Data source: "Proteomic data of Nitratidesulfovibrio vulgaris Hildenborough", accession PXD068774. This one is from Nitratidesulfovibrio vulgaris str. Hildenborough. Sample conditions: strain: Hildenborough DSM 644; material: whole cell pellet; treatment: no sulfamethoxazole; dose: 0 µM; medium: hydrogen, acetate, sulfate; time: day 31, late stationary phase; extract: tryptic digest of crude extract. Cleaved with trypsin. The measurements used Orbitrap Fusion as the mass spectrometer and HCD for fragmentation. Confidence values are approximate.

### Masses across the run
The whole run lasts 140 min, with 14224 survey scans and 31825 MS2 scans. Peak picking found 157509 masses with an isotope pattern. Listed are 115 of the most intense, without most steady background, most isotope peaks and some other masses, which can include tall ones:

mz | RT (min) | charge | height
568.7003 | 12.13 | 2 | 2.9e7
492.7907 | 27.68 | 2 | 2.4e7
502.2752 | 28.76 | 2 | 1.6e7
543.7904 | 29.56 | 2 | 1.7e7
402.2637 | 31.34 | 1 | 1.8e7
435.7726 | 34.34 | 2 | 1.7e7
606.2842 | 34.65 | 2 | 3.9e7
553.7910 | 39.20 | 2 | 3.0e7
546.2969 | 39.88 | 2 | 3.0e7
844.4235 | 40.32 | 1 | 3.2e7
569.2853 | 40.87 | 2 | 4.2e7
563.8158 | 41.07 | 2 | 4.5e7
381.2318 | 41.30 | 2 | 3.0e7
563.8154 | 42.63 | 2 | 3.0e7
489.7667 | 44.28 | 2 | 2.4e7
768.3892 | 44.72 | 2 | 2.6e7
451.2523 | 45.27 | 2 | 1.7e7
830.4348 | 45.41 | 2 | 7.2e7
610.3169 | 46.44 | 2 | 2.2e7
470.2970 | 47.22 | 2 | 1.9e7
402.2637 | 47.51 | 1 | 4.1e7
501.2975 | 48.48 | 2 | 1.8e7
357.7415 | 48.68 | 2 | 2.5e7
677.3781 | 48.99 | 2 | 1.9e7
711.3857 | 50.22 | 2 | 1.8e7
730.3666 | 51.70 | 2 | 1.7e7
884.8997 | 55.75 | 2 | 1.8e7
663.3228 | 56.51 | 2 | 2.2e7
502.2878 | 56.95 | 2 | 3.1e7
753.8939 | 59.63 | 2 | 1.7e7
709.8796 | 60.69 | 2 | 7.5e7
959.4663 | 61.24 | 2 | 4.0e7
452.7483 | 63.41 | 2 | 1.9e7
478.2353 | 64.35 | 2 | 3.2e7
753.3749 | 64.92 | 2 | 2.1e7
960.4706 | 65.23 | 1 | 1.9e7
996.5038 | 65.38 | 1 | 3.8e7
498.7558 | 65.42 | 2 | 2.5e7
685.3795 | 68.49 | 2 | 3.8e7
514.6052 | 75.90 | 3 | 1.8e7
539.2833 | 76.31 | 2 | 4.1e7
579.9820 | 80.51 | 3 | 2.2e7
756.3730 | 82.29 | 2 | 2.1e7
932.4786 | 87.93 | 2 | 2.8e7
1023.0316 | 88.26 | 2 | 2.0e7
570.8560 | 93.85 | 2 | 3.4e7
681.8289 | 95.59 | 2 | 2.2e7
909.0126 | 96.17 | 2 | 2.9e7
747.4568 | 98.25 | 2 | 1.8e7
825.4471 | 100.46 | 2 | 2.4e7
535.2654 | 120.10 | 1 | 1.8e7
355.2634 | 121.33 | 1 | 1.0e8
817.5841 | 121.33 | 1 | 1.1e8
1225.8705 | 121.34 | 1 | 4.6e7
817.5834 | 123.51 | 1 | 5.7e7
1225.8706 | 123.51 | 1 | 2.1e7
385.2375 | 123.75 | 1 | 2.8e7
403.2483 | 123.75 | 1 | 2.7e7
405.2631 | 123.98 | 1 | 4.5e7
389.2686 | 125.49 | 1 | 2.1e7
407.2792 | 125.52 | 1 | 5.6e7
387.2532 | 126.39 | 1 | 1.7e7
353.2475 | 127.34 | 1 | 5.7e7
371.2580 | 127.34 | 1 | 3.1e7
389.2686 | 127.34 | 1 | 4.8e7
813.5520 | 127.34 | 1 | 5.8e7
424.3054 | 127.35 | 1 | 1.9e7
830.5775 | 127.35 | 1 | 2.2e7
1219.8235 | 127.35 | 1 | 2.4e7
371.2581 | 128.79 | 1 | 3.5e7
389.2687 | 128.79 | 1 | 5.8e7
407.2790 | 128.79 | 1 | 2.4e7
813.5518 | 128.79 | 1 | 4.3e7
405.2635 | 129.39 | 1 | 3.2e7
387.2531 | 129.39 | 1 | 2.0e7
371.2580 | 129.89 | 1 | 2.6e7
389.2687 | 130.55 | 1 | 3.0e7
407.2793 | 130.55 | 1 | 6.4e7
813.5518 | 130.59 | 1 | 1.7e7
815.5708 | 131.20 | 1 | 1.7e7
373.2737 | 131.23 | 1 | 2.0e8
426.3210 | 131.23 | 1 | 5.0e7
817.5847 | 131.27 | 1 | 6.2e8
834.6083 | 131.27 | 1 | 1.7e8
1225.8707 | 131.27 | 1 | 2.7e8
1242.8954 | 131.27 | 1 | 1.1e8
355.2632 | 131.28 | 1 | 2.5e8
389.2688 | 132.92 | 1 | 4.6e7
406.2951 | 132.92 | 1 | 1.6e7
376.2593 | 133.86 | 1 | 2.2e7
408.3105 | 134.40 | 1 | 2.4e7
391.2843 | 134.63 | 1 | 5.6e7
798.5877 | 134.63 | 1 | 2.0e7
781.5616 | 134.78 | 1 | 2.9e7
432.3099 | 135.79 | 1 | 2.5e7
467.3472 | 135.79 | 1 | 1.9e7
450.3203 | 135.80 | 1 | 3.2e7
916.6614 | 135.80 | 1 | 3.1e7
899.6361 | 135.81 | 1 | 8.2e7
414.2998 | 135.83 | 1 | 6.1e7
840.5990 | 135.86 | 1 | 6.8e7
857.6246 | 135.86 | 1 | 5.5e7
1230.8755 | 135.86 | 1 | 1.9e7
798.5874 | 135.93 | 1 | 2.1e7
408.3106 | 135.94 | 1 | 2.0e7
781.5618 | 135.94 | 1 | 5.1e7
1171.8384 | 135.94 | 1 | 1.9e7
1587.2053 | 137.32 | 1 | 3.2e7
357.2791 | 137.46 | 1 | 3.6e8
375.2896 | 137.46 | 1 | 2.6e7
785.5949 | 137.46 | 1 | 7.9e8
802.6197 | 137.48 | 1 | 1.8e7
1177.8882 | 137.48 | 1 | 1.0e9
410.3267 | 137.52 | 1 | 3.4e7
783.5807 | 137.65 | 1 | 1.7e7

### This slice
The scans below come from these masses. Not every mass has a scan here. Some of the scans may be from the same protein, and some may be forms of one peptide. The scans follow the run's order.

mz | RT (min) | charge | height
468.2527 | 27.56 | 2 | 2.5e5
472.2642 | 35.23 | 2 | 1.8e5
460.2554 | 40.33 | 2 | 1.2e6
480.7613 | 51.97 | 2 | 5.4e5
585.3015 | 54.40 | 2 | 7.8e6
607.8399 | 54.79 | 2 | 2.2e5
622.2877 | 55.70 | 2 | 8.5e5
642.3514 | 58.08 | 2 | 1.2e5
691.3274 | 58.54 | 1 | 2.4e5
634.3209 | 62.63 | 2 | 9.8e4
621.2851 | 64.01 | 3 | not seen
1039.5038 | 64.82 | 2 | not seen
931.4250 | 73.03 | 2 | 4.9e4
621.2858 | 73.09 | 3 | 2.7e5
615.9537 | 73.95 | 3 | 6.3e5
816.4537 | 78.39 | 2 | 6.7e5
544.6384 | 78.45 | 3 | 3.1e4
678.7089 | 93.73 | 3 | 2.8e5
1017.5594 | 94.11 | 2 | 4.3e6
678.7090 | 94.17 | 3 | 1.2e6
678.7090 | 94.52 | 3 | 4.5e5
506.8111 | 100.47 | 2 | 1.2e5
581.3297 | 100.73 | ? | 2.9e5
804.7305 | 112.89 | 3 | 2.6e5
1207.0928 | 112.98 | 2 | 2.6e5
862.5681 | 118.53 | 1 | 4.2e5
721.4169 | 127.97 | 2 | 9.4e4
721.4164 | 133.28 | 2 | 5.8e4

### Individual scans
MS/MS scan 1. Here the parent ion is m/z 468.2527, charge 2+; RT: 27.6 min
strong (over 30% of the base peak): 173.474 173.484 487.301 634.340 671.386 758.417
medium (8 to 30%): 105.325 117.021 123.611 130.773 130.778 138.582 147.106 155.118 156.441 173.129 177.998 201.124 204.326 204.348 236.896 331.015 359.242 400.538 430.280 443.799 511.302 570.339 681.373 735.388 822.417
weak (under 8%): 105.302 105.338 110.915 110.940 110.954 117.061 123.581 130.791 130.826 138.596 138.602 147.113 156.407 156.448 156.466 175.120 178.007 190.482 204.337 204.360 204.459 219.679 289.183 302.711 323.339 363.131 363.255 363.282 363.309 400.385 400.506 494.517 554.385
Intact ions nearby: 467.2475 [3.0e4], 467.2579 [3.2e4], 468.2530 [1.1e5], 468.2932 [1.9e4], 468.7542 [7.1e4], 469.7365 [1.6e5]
Explained peaks: y1 +R (175.12); y3 +LA (359.24); y4 +A (430.28); y5 +G (487.30); y6 +M(+15.99) (634.34); y7 +T (735.39); y8 +S (822.42); b2 +LS (201.12); y6-CH4SO (570.34); y7-CH4SO (671.39); y8-CH4SO (758.42); a2 (173.13)
Sequence: LSTM(+15.99)GALAR
P(correct): 0.99

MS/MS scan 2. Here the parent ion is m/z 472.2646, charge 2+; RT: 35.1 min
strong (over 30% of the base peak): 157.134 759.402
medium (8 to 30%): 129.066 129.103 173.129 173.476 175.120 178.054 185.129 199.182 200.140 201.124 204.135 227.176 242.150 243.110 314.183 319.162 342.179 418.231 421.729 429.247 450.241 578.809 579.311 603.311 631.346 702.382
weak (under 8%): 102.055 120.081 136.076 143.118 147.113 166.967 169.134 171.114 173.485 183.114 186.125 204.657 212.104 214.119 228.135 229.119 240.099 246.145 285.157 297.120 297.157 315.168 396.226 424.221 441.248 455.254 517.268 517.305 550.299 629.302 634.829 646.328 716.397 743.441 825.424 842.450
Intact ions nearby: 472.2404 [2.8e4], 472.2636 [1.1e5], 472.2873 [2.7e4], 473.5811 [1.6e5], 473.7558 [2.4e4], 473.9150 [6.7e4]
Explained peaks: y1 +K (147.11); y2 +G (204.14); y3 +D (319.16); y4 +V (418.23); y5 +V (517.31); y6 +N (631.35); y7 +A (702.38); y8 +G (759.40); b2 +AL (185.13); b3 +G (242.15); y1-H2O (129.10); y2-H2O (186.13); a2 (157.13); internal GA (129.07); internal LG-CO (143.12); internal LG (171.11); internal NV (214.12); internal GAN (243.11); internal ANV (285.16); internal GANV (342.18)
Sequence: ALGANVVDGK
P(correct): 0.99

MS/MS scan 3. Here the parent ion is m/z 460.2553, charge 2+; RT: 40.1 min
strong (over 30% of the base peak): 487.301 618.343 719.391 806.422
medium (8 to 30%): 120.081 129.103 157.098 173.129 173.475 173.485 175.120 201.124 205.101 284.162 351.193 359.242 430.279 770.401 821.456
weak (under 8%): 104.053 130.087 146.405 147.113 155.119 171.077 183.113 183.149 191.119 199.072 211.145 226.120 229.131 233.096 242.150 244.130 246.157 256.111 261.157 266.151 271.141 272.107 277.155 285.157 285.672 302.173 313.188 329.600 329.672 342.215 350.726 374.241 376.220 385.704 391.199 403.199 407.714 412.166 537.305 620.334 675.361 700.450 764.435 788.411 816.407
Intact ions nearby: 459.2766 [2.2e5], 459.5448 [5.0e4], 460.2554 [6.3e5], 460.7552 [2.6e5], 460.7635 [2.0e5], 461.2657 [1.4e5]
Relative to scan 1, the neutral mass is about 15.99 Da lighter. Shared peaks include scan 1's b2, y1, y3, y4 and y5. Shifted by that mass: that scan's y6 to 618.34, y7 to 719.39, y8 to 806.42.
Explained peaks: y1 +R (175.12); y2 +A (246.16); y3 +L (359.24); y4 +A (430.28); y5 +G (487.30); y6 +M (618.34); y7 +T (719.39); y8 +S (806.42); b2 +LS (201.12); b3 +T (302.17); y2-NH3 (229.13); y3-NH3 (342.22); y7-H2O²⁺ (351.19); y8-H2O (788.41); b2-H2O (183.11); b3-H2O (284.16); a2 (173.13); internal TM-CO (205.10); internal TM (233.10); internal GAL (242.15); internal GALA (313.19); M immonium (104.05)
Sequence: LSTMGALAR
P(correct): 0.99

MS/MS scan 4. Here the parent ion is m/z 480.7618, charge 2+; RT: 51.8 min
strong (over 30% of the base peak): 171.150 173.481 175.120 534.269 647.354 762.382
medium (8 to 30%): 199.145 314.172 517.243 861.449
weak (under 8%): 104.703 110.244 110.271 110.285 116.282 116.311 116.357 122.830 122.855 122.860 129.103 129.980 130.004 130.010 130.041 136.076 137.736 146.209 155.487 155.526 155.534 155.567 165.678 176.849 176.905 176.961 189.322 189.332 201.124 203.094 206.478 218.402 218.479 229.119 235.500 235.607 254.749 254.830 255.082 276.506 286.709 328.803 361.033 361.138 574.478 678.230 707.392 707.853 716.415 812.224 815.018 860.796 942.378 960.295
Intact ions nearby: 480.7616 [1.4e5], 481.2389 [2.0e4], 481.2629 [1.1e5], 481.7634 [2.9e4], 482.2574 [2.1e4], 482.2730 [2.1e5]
Explained peaks: y1 +R (175.12); y4 +PFD (534.27); y5 +L (647.35); y6 +D (762.38); y7 +V (861.45); b2 +VV (199.15); b3 +D (314.17); y4-NH3 (517.24); a2 (171.15); internal DL-CO (201.12); internal DL (229.12)
Sequence: VVDLPFDR
P(correct): 0.99

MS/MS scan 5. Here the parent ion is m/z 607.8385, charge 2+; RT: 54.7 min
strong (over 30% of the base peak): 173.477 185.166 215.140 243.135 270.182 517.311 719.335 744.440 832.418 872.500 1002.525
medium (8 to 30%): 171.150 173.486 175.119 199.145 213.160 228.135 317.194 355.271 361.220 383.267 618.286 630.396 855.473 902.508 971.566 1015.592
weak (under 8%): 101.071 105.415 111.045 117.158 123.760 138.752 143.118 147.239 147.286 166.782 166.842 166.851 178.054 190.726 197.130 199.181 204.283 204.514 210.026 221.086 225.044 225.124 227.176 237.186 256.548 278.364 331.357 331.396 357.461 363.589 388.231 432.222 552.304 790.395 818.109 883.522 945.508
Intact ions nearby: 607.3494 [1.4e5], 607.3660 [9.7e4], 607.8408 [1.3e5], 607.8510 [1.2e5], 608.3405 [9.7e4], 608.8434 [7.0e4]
Explained peaks: y1 +R (175.12); y3 +AA (317.19); y4 +D (432.22); y6 +AD (618.29); y7 +T (719.34); y8 +I (832.42); y9 +L (945.51); y10 +G (1002.53); b2 +LV (213.16); b3 +G (270.18); b4 +L (383.27); a2 (185.17); a4 (355.27); internal IT-H2O (197.13); internal LI-CO (199.18); internal IT (215.14); internal LI (227.18)
Sequence: LVGLITADDAAR
P(correct): 0.99
Likely interfering peptide: ELVQNLGVSVR/2 at m/z 607.35, with b2 (243.14); y3 (361.22); y5 (517.31); y6 (630.40); y7 (744.44); y8 (872.50); y9 (971.57)

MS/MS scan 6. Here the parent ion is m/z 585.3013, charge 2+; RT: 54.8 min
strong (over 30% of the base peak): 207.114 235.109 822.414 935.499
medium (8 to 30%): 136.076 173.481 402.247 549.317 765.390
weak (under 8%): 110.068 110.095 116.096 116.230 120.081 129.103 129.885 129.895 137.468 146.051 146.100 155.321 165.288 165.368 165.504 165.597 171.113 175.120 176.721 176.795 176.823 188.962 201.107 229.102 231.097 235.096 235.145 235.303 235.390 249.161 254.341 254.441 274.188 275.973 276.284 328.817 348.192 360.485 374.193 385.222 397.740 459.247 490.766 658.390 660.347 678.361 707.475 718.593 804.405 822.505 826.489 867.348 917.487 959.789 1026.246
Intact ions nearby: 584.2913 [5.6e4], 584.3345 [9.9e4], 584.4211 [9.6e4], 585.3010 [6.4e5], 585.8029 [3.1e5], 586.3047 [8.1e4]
Explained peaks: y1 +R (175.12); y2 +V (274.19); y4 +GA (402.25); y5 +F (549.32); y6 +E (678.36); y7 +S (765.39); y8 +G (822.41); y9 +I (935.50); b2 +AY (235.11); b3 +I (348.19); y4-NH3 (385.22); y6-H2O (660.35); y7-H2O²⁺ (374.19); y8-H2O (804.41); y9-H2O (917.49); y9-H2O²⁺ (459.25); a2 (207.11); internal IG (171.11); F immonium (120.08); Y immonium (136.08)
Sequence: AYIGSEFGAVR
P(correct): 0.99

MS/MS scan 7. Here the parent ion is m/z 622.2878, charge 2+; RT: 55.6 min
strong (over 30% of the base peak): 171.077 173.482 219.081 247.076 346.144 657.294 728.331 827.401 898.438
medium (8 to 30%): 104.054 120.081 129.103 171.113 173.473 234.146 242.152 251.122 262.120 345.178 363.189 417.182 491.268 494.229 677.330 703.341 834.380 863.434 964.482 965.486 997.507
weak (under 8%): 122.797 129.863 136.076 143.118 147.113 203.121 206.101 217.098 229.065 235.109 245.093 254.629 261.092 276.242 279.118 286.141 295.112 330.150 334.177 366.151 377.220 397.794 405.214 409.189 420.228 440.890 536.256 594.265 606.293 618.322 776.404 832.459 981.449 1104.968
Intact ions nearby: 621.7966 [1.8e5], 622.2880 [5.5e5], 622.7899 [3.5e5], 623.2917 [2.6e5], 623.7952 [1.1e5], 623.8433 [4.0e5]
Explained peaks: y1 +K (147.11); y2 +S (234.15); y3 +E (363.19); y4 +M (494.23); y5 +Y (657.29); y6 +A (728.33); y7 +V (827.40); y8 +A (898.44); y9 +V (997.51); b2 +DM (247.08); b3 +V (346.14); b4 +A (417.18); y1-H2O (129.10); y3-H2O (345.18); b2-H2O (229.07); a2 (219.08); internal VA-CO (143.12); internal VA (171.11); internal AY (235.11); internal AVA (242.15); internal ME (261.09); internal YM (295.11); internal VAY (334.18); internal AYM (366.15); internal AVAY (405.21); M immonium (104.05); Y immonium (136.08)
Sequence: DMVAVAYMESK
P(correct): 0.99
Likely interfering peptide: MFTSVADAC(+57.02)LK/2 at m/z 621.80, with b2 (279.12); y3 (420.23); y4 (491.27); y5 (606.29); y6 (677.33); y7 (776.40); y8 (863.43); y9 (964.48)

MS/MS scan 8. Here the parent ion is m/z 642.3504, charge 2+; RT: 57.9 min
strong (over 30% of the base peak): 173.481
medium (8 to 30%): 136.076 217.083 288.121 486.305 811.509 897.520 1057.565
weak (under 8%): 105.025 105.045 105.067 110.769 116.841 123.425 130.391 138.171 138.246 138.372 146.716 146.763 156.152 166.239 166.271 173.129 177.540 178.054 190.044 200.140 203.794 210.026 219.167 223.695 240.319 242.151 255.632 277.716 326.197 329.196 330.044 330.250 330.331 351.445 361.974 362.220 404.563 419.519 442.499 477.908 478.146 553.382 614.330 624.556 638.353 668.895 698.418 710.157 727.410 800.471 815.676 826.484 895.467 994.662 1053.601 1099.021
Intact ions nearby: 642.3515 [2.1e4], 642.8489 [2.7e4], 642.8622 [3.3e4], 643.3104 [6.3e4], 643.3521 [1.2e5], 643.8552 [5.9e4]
Explained peaks: y3 +GPR (329.20); y6 +GID (614.33); y8 +VL (826.48); y9 +A (897.52); b2 +SE (217.08); b3 +A (288.12); b8 (727.41)
Sequence: SEAVAVLGIDGPR
P(correct): 0.99

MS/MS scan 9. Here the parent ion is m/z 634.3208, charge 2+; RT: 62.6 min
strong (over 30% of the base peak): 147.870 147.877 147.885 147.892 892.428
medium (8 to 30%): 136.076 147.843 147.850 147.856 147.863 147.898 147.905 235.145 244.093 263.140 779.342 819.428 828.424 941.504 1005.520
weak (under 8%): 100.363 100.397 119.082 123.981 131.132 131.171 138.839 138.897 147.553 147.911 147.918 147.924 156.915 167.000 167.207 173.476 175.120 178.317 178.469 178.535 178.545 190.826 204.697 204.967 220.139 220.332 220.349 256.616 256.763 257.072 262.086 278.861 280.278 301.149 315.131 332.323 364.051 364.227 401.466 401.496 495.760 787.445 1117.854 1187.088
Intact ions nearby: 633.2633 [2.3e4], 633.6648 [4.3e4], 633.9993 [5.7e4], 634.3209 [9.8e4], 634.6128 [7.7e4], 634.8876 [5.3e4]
Explained peaks: y1 +R (175.12); y6 (779.34); y7 +L (892.43); y8 +I (1005.52); b2 +VY (263.14); y7-CH4SO (828.42); a2 (235.15); Y immonium (136.08)
Sequence: VYILDM(+15.99)NLDR
P(correct): 0.90

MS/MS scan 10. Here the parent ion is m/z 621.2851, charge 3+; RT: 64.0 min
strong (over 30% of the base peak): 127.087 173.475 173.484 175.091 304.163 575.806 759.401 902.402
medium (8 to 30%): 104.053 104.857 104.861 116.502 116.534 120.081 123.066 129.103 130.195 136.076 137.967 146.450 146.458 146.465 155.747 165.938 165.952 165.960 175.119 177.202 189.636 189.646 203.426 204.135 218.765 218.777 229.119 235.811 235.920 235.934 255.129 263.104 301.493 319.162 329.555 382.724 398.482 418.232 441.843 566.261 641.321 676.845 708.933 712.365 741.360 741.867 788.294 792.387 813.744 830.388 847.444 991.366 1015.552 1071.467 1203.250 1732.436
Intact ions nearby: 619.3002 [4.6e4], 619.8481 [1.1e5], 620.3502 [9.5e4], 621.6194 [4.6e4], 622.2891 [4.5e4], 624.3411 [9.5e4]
Compared with scan 2, the neutral mass is about 918.32 Da heavier. Shared peaks include scan 2's y2, y3, y4 and y8.
Explained peaks: y2 +GK (204.14); y3 +D (319.16); y4 +V (418.23); y8 (759.40); y16²⁺ (830.39); y1-H2O (129.10); a2 (175.09); M immonium (104.05)
Sequence: AMSESHEM(+15.99)ALGANVVDGK
P(correct): 0.85

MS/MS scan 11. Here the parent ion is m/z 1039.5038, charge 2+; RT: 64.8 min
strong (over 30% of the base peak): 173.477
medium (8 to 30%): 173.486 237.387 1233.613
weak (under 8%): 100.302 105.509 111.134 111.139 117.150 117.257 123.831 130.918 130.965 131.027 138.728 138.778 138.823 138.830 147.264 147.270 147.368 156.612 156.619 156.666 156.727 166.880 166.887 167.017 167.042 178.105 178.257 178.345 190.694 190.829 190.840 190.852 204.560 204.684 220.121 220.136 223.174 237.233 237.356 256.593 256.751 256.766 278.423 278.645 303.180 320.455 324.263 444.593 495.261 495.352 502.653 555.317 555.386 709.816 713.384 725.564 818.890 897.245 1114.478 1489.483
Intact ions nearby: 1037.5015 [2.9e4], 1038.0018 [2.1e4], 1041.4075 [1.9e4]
Explained peaks: nothing assigned
Sequence: unassigned

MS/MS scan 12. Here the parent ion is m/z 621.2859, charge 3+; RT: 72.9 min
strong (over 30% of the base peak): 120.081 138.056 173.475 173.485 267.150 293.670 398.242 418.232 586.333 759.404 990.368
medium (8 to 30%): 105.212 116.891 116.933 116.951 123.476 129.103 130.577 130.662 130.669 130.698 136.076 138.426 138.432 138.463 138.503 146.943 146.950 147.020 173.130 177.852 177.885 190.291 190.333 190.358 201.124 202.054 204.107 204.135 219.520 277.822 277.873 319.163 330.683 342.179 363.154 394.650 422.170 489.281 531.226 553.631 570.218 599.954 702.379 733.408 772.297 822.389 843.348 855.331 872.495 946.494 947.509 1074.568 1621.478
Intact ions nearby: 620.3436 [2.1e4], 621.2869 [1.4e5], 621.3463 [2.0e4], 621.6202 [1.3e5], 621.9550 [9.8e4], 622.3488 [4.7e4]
The same precursor as scan 10, but 9 min later. A modification may sit on another residue here, which would move the fragments between the two sites. Shared peaks include scan 10's y2, y3, y4 and y8.
Explained peaks: y2 +GK (204.14); y3 +D (319.16); y4 +V (418.23); y7 +ANV (702.38); y8 +G (759.40); y9 +L (872.50); y11 +MA (1074.57); y16²⁺ (822.39); b7²⁺ (394.65); b9 +MA (990.37); y1-H2O (129.10); b8-CH4SO (855.33); precursor-CH4SO³⁺ (599.95); internal GANV (342.18)
Sequence: AM(+15.99)SESHEMALGANVVDGK
P(correct): 0.90

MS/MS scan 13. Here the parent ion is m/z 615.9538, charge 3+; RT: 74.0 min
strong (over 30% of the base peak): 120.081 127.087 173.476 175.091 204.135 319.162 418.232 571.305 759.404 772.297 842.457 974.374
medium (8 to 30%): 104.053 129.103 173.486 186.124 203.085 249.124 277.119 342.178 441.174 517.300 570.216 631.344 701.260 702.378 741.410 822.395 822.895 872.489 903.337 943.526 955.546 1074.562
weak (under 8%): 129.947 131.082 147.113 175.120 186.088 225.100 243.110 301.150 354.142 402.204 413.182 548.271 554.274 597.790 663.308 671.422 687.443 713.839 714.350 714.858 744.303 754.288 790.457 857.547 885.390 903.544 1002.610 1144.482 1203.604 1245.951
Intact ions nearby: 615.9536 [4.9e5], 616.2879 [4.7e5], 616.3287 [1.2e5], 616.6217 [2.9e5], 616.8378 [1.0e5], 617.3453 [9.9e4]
Against scan 10, this peptide measures about 15.99 Da lighter. Shared peaks include scan 10's y2, y3, y4 and y8. Shifted by that mass, divided by the ion's charge: that scan's y16²⁺ to 822.40.
Explained peaks: y1 +K (147.11); y2 +G (204.14); y3 +D (319.16); y4 +V (418.23); y5 +V (517.30); y6 +N (631.34); y7 +A (702.38); y8 +G (759.40); y9 +L (872.49); y10 +A (943.53); y11 +M (1074.56); y12 +E (1203.60); y14²⁺ +SH (714.35); y16²⁺ +SE (822.40); b2 +AM (203.09); b7 (772.30); b8 +M (903.34); b9 +A (974.37); b11 +LG (1144.48); y1-H2O (129.10); y2-H2O (186.12); y3-H2O (301.15); b7-H2O (754.29); a2 (175.09); a7 (744.30); internal AN (186.09); internal SH (225.10); internal GAN (243.11); internal GANV (342.18); internal ESH (354.14); internal SESH (441.17); M immonium (104.05); y14²⁺ isotope (714.86); y16²⁺ isotope (822.90)
Sequence: AMSESHEMALGANVVDGK
P(correct): 0.99

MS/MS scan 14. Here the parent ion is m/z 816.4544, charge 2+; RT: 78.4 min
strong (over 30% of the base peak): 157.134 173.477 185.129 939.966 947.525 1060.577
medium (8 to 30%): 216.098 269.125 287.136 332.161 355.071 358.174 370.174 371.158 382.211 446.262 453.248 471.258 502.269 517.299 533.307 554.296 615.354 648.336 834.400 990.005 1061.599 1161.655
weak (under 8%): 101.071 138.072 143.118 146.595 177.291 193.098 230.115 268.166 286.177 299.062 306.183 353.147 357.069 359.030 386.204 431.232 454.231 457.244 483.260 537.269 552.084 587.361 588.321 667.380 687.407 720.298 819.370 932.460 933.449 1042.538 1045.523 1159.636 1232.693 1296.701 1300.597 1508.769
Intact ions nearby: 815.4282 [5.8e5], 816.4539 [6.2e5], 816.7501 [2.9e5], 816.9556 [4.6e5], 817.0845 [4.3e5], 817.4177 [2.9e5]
Explained peaks: y4 (446.26); y5 +A (517.30); y7 +AV (687.41); y9 +PY (947.53); y11 +TL (1161.66); y12 +A (1232.69); b2 +AL (185.13); b3 +T (286.18); b5 +NA (471.26); b3-H2O (268.17); b4-H2O (382.21); b5-H2O (453.25); b5-NH3 (454.23); b6-H2O (554.30); b7-H2O (667.38); a2 (157.13); internal TNA-H2O (269.13); internal TNA (287.14); internal PYA (332.16); internal PYAV (431.23); internal PYAVA (502.27); internal PYAVAL (615.35)
Sequence: ALTNATLPYAVALADK
P(correct): 0.99

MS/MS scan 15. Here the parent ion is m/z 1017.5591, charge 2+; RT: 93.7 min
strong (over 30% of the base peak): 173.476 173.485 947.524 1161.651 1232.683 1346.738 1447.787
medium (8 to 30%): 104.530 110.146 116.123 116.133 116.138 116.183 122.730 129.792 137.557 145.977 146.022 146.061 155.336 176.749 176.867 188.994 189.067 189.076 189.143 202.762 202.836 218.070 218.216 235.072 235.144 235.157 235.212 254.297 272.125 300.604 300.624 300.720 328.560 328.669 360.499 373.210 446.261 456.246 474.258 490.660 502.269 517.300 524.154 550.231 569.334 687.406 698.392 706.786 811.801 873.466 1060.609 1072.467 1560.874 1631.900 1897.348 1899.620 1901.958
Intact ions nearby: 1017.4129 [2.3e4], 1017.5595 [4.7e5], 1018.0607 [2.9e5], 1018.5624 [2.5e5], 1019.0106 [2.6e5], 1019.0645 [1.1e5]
Against scan 14, the neutral mass is about 402.21 Da heavier. The peaks in common include scan 14's y4, y5, y7, y9, y11 and y12. Shifted by that mass: that scan's b5 to 873.47 (b9 here).
Explained peaks: y4 (446.26); y5 +A (517.30); y7 +AV (687.41); y9 +PY (947.52); y10 +L (1060.61); y11 +T (1161.65); y12 +A (1232.68); y13 +N (1346.74); y14 +T (1447.79); y15 +L (1560.87); y16 +A (1631.90); b5 (474.26); b9 (873.47); b3-H2O (272.13); b5-H2O (456.25); b6-H2O (569.33); internal STLA (373.21); internal PYAVA (502.27)
Sequence: TSTLALTNATLPYAVALADK
P(correct): 0.99

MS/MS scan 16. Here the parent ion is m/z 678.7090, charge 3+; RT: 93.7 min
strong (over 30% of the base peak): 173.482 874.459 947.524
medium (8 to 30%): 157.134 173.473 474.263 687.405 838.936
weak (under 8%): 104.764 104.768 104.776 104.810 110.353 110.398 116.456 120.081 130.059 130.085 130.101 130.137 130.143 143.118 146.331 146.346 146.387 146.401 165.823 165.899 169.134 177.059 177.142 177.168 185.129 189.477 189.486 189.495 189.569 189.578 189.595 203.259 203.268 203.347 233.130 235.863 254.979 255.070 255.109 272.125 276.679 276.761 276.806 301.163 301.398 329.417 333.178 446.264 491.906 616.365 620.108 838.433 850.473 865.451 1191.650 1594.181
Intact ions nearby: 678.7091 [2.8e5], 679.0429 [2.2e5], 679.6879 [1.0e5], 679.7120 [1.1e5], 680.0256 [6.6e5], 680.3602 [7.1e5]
The same neutral mass as scan 15, at another charge and at about the same time. The peaks in common include scan 15's b5, y4, y7 and y9.
Explained peaks: y3 +ADK (333.18); y4 +L (446.26); y6 +VA (616.37); y7 +A (687.41); y8 +Y (850.47); y9 +P (947.52); b5 (474.26); y1-NH3 (130.09); b3-H2O (272.13)
Sequence: TSTLALTNATLPYAVALADK
P(correct): 0.90

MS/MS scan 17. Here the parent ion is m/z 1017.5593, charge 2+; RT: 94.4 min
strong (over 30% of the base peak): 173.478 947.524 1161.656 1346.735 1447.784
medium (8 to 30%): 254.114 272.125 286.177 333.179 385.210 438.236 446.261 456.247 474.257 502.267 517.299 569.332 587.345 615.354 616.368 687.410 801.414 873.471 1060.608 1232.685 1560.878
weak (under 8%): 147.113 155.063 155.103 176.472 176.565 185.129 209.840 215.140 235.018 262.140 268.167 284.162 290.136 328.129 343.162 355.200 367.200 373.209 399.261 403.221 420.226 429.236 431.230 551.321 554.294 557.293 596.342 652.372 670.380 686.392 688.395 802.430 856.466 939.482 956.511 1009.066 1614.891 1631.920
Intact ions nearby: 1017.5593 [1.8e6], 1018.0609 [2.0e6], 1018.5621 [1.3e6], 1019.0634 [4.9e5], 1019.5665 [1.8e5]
Same precursor as scan 15. Recurring here: scan 15's y9, y10, y11, y12, y13, y14, y15 and y16.
Explained peaks: y1 +K (147.11); y2 +D (262.14); y3 +A (333.18); y4 +L (446.26); y5 +A (517.30); y6 +V (616.37); y7 +A (687.41); y9 +PY (947.52); y10 +L (1060.61); y11 +T (1161.66); y12 +A (1232.69); y13 +N (1346.74); y14 +T (1447.78); y15 +L (1560.88); y16 +A (1631.92); b3 +TST (290.14); b4 +L (403.22); b5 +A (474.26); b6 +L (587.35); b7 +T (688.40); b8 +N (802.43); b9 +A (873.47); y4-NH3 (429.24); y16-NH3 (1614.89); b3-H2O (272.13); b4-H2O (385.21); b5-H2O (456.25); b6-H2O (569.33); b7-H2O (670.38); b10-H2O (956.51); internal LA (185.13); internal TL (215.14); internal TLA-H2O (268.17); internal TLA (286.18); internal STLA (373.21); internal TLAL (399.26); internal PYAV (431.23); internal PYAVA (502.27); internal PYAVAL (615.35)
Sequence: TSTLALTNATLPYAVALADK
P(correct): 0.99

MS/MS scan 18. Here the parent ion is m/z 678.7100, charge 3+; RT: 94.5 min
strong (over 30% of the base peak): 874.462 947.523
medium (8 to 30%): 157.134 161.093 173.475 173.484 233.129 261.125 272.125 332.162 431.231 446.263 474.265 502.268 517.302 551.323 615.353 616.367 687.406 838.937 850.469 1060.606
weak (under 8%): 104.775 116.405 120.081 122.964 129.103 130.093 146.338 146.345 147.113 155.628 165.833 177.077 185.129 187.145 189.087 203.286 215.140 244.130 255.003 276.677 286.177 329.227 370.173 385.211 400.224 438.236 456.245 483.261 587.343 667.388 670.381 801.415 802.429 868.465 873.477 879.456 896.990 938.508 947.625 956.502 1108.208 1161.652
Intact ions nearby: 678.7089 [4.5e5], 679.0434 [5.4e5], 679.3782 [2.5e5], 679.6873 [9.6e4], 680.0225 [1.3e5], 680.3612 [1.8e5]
Same precursor as scan 16. Recurring here: that scan's b5, y4, y6, y7, y8 and y9.
Explained peaks: y1 +K (147.11); y4 +LAD (446.26); y5 +A (517.30); y6 +V (616.37); y7 +A (687.41); y8 +Y (850.47); y9 +P (947.52); y10 +L (1060.61); y11 +T (1161.65); b2 +TS (189.09); b5 +TLA (474.27); b6 +L (587.34); b8 +TN (802.43); b9 +A (873.48); y1-H2O (129.10); y2-H2O (244.13); b3-H2O (272.13); b4-H2O (385.21); b5-H2O (456.25); b7-H2O (670.38); b10-H2O (956.50); a2 (161.09); internal LA-CO (157.13); internal LA (185.13); internal TL-CO (187.15); internal TL (215.14); internal PY-CO (233.13); internal PY (261.13); internal TLA (286.18); internal PYA (332.16); internal ALTN (400.22); internal PYAV (431.23); internal PYAVA (502.27); internal PYAVAL (615.35)
Sequence: TSTLALTNATLPYAVALADK
P(correct): 0.99

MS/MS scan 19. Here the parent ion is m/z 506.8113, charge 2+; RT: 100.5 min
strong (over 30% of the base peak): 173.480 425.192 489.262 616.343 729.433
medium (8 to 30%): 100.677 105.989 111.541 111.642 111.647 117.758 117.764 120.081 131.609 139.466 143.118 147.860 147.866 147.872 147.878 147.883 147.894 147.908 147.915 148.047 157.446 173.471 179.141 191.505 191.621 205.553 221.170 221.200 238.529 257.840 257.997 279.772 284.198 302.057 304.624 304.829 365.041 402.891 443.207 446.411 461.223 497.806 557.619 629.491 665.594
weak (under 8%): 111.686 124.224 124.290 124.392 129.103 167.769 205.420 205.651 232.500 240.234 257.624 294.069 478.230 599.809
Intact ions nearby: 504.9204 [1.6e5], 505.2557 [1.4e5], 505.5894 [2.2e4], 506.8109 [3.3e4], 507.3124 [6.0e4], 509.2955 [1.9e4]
Explained peaks: nothing assigned
Sequence: unassigned

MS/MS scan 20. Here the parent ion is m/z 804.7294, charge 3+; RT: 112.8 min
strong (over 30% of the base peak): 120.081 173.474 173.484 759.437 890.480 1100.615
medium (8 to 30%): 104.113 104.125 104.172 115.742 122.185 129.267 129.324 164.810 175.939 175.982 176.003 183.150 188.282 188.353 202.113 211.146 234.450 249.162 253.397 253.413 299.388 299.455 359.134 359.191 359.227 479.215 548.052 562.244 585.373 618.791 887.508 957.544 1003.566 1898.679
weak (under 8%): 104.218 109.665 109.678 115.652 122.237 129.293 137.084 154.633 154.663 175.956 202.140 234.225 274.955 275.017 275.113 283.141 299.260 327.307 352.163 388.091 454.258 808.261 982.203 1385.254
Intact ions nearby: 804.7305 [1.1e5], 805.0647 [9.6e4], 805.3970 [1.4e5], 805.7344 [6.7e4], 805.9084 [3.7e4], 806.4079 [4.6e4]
Explained peaks: y5 (585.37); y7 +SS (759.44); y8 +M (890.48); y9 +L (1003.57); y10 +P (1100.62); b4 (479.22); a2 (249.16); internal PAN (283.14); F immonium (120.08)
Sequence: YLSDIMPANC(+57.02)FPLMSSPSLLR
P(correct): 0.90

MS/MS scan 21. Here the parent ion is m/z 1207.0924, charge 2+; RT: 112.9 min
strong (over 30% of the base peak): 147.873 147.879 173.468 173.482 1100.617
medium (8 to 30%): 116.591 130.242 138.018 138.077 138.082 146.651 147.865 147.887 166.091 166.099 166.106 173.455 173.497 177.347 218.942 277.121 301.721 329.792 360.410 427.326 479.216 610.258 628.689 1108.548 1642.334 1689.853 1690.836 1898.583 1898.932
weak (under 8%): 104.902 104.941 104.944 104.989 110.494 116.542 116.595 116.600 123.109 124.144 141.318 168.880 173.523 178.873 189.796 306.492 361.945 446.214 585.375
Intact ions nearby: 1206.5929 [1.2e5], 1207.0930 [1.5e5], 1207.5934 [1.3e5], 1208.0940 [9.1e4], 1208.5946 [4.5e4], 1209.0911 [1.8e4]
Explained peaks: y5 (585.38); y10 (1100.62); y15 (1689.85); b4 (479.22)
Sequence: YLSDIMPANC(+57.02)FPLMSSPSLLR via the M+1 peak
P(correct): 0.60

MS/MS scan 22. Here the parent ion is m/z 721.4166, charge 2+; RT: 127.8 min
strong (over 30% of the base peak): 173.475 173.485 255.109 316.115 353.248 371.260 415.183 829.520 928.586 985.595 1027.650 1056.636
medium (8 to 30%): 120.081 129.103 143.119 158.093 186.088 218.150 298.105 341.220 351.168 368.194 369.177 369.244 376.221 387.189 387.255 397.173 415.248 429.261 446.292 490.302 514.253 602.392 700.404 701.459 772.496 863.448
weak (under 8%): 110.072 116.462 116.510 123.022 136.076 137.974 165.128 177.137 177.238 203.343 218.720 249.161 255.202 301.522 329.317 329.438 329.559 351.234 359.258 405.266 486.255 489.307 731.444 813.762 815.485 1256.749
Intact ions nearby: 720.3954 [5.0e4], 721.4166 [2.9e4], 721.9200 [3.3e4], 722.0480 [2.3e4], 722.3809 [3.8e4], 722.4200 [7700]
Explained peaks: y2 +AK (218.15); y4 +TG (376.22); y5 +I (489.31); y6 +L (602.39); y7 +V (701.46); y7²⁺ (351.23); y8 +A (772.50); y9 +G (829.52); y10 +V (928.59); y11 +V (1027.65); b3 +EAD (316.12); b4 +V (415.18); b5 +V (514.25); y1-H2O (129.10); b3-H2O (298.11); b4-H2O (397.17); a4 (387.19); a5 (486.26); internal GAVL (341.22)
Sequence: EADVVVGAVLITGAK
P(correct): 0.99

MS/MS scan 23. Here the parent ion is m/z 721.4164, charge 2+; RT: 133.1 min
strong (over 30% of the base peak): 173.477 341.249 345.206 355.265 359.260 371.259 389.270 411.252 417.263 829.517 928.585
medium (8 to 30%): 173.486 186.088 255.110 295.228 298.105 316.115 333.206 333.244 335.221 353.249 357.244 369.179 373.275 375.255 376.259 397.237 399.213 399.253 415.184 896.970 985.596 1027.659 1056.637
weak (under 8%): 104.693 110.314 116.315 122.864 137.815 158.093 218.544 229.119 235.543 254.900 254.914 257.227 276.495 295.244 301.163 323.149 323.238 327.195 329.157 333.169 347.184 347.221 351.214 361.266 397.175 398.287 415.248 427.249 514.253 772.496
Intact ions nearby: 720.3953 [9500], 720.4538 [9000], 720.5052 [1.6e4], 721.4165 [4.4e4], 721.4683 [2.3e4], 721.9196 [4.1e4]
Same precursor as scan 22, but 5 min later. The peaks in common include that scan's b3, b4, b5, y8, y9, y10 and y11.
Explained peaks: y8 (772.50); y9 +G (829.52); y10 +V (928.59); y11 +V (1027.66); b3 +EAD (316.12); b4 +V (415.18); b5 +V (514.25); b3-H2O (298.11); b4-H2O (397.18)
Sequence: EADVVVGAVLITGAK
P(correct): 0.90

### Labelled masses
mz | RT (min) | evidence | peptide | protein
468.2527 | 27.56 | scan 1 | LSTM(+15.99)GALAR | Membrane protein, putative (Q72FE9)
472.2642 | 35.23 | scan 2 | ALGANVVDGK | ald
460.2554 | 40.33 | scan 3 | LSTMGALAR | Membrane protein, putative (Q72FE9)
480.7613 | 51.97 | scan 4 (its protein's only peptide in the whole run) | VVDLPFDR | 4-hydroxybenzoate polyprenyltransferase (Q72DF6) (rests on one peptide)
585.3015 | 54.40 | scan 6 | AYIGSEFGAVR | Membrane protein, putative (Q72FE9)
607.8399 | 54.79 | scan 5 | LVGLITADDAAR | Glycine/betaine/L-proline ABC transporter, ATP binding protein (Q729Q1)
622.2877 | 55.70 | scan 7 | DMVAVAYMESK | Membrane protein, putative (Q72FE9)
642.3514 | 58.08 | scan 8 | SEAVAVLGIDGPR | Glycine/betaine/L-proline ABC transporter, ATP binding protein (Q729Q1)
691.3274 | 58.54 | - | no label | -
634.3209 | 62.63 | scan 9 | VYILDM(+15.99)NLDR | ald
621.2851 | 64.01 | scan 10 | AMSESHEM(+15.99)ALGANVVDGK | ald
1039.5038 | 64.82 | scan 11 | no label | -
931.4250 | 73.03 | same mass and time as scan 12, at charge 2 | AM(+15.99)SESHEMALGANVVDGK | ald
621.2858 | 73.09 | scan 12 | AM(+15.99)SESHEMALGANVVDGK | ald
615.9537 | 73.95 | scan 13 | AMSESHEMALGANVVDGK | ald
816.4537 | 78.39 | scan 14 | ALTNATLPYAVALADK | ald
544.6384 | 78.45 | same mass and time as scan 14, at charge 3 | ALTNATLPYAVALADK | ald
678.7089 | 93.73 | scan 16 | TSTLALTNATLPYAVALADK | ald
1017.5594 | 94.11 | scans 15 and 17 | TSTLALTNATLPYAVALADK | ald
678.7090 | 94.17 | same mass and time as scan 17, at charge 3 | TSTLALTNATLPYAVALADK | ald
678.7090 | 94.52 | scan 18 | TSTLALTNATLPYAVALADK | ald
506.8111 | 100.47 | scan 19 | no label | -
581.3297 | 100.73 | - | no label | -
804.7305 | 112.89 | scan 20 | YLSDIMPANC(+57.02)FPLMSSPSLLR | ald
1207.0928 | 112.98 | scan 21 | YLSDIMPANC(+57.02)FPLMSSPSLLR via the M+1 peak (uncertain) | ald, if the peptide is right
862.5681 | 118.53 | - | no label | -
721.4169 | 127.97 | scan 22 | EADVVVGAVLITGAK | ald
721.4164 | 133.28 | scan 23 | EADVVVGAVLITGAK | ald

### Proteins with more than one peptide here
- Scans 1, 3, 6 and 7: 3 peptides of Membrane protein, putative (DVU_0265, Q72FE9). These scans cover residues 28-36, 39-49 and 204-214 of its 219 residues.
- Scans 2, 9, 10, 12, 13, 14, 15, 16, 17, 18, 20, 22 and 23: 7 peptides of Alanine dehydrogenase (ald, Q72EK7). These scans cover residues 194-203, 206-226, 231-245, 308-327 and 332-349 of its 370 residues. Scan 21 may belong here too.
- Scans 5 and 8: 2 peptides of Glycine/betaine/L-proline ABC transporter, ATP binding protein (DVU_2299, Q729Q1). These scans cover residues 282-294 and 317-328 of its 397 residues.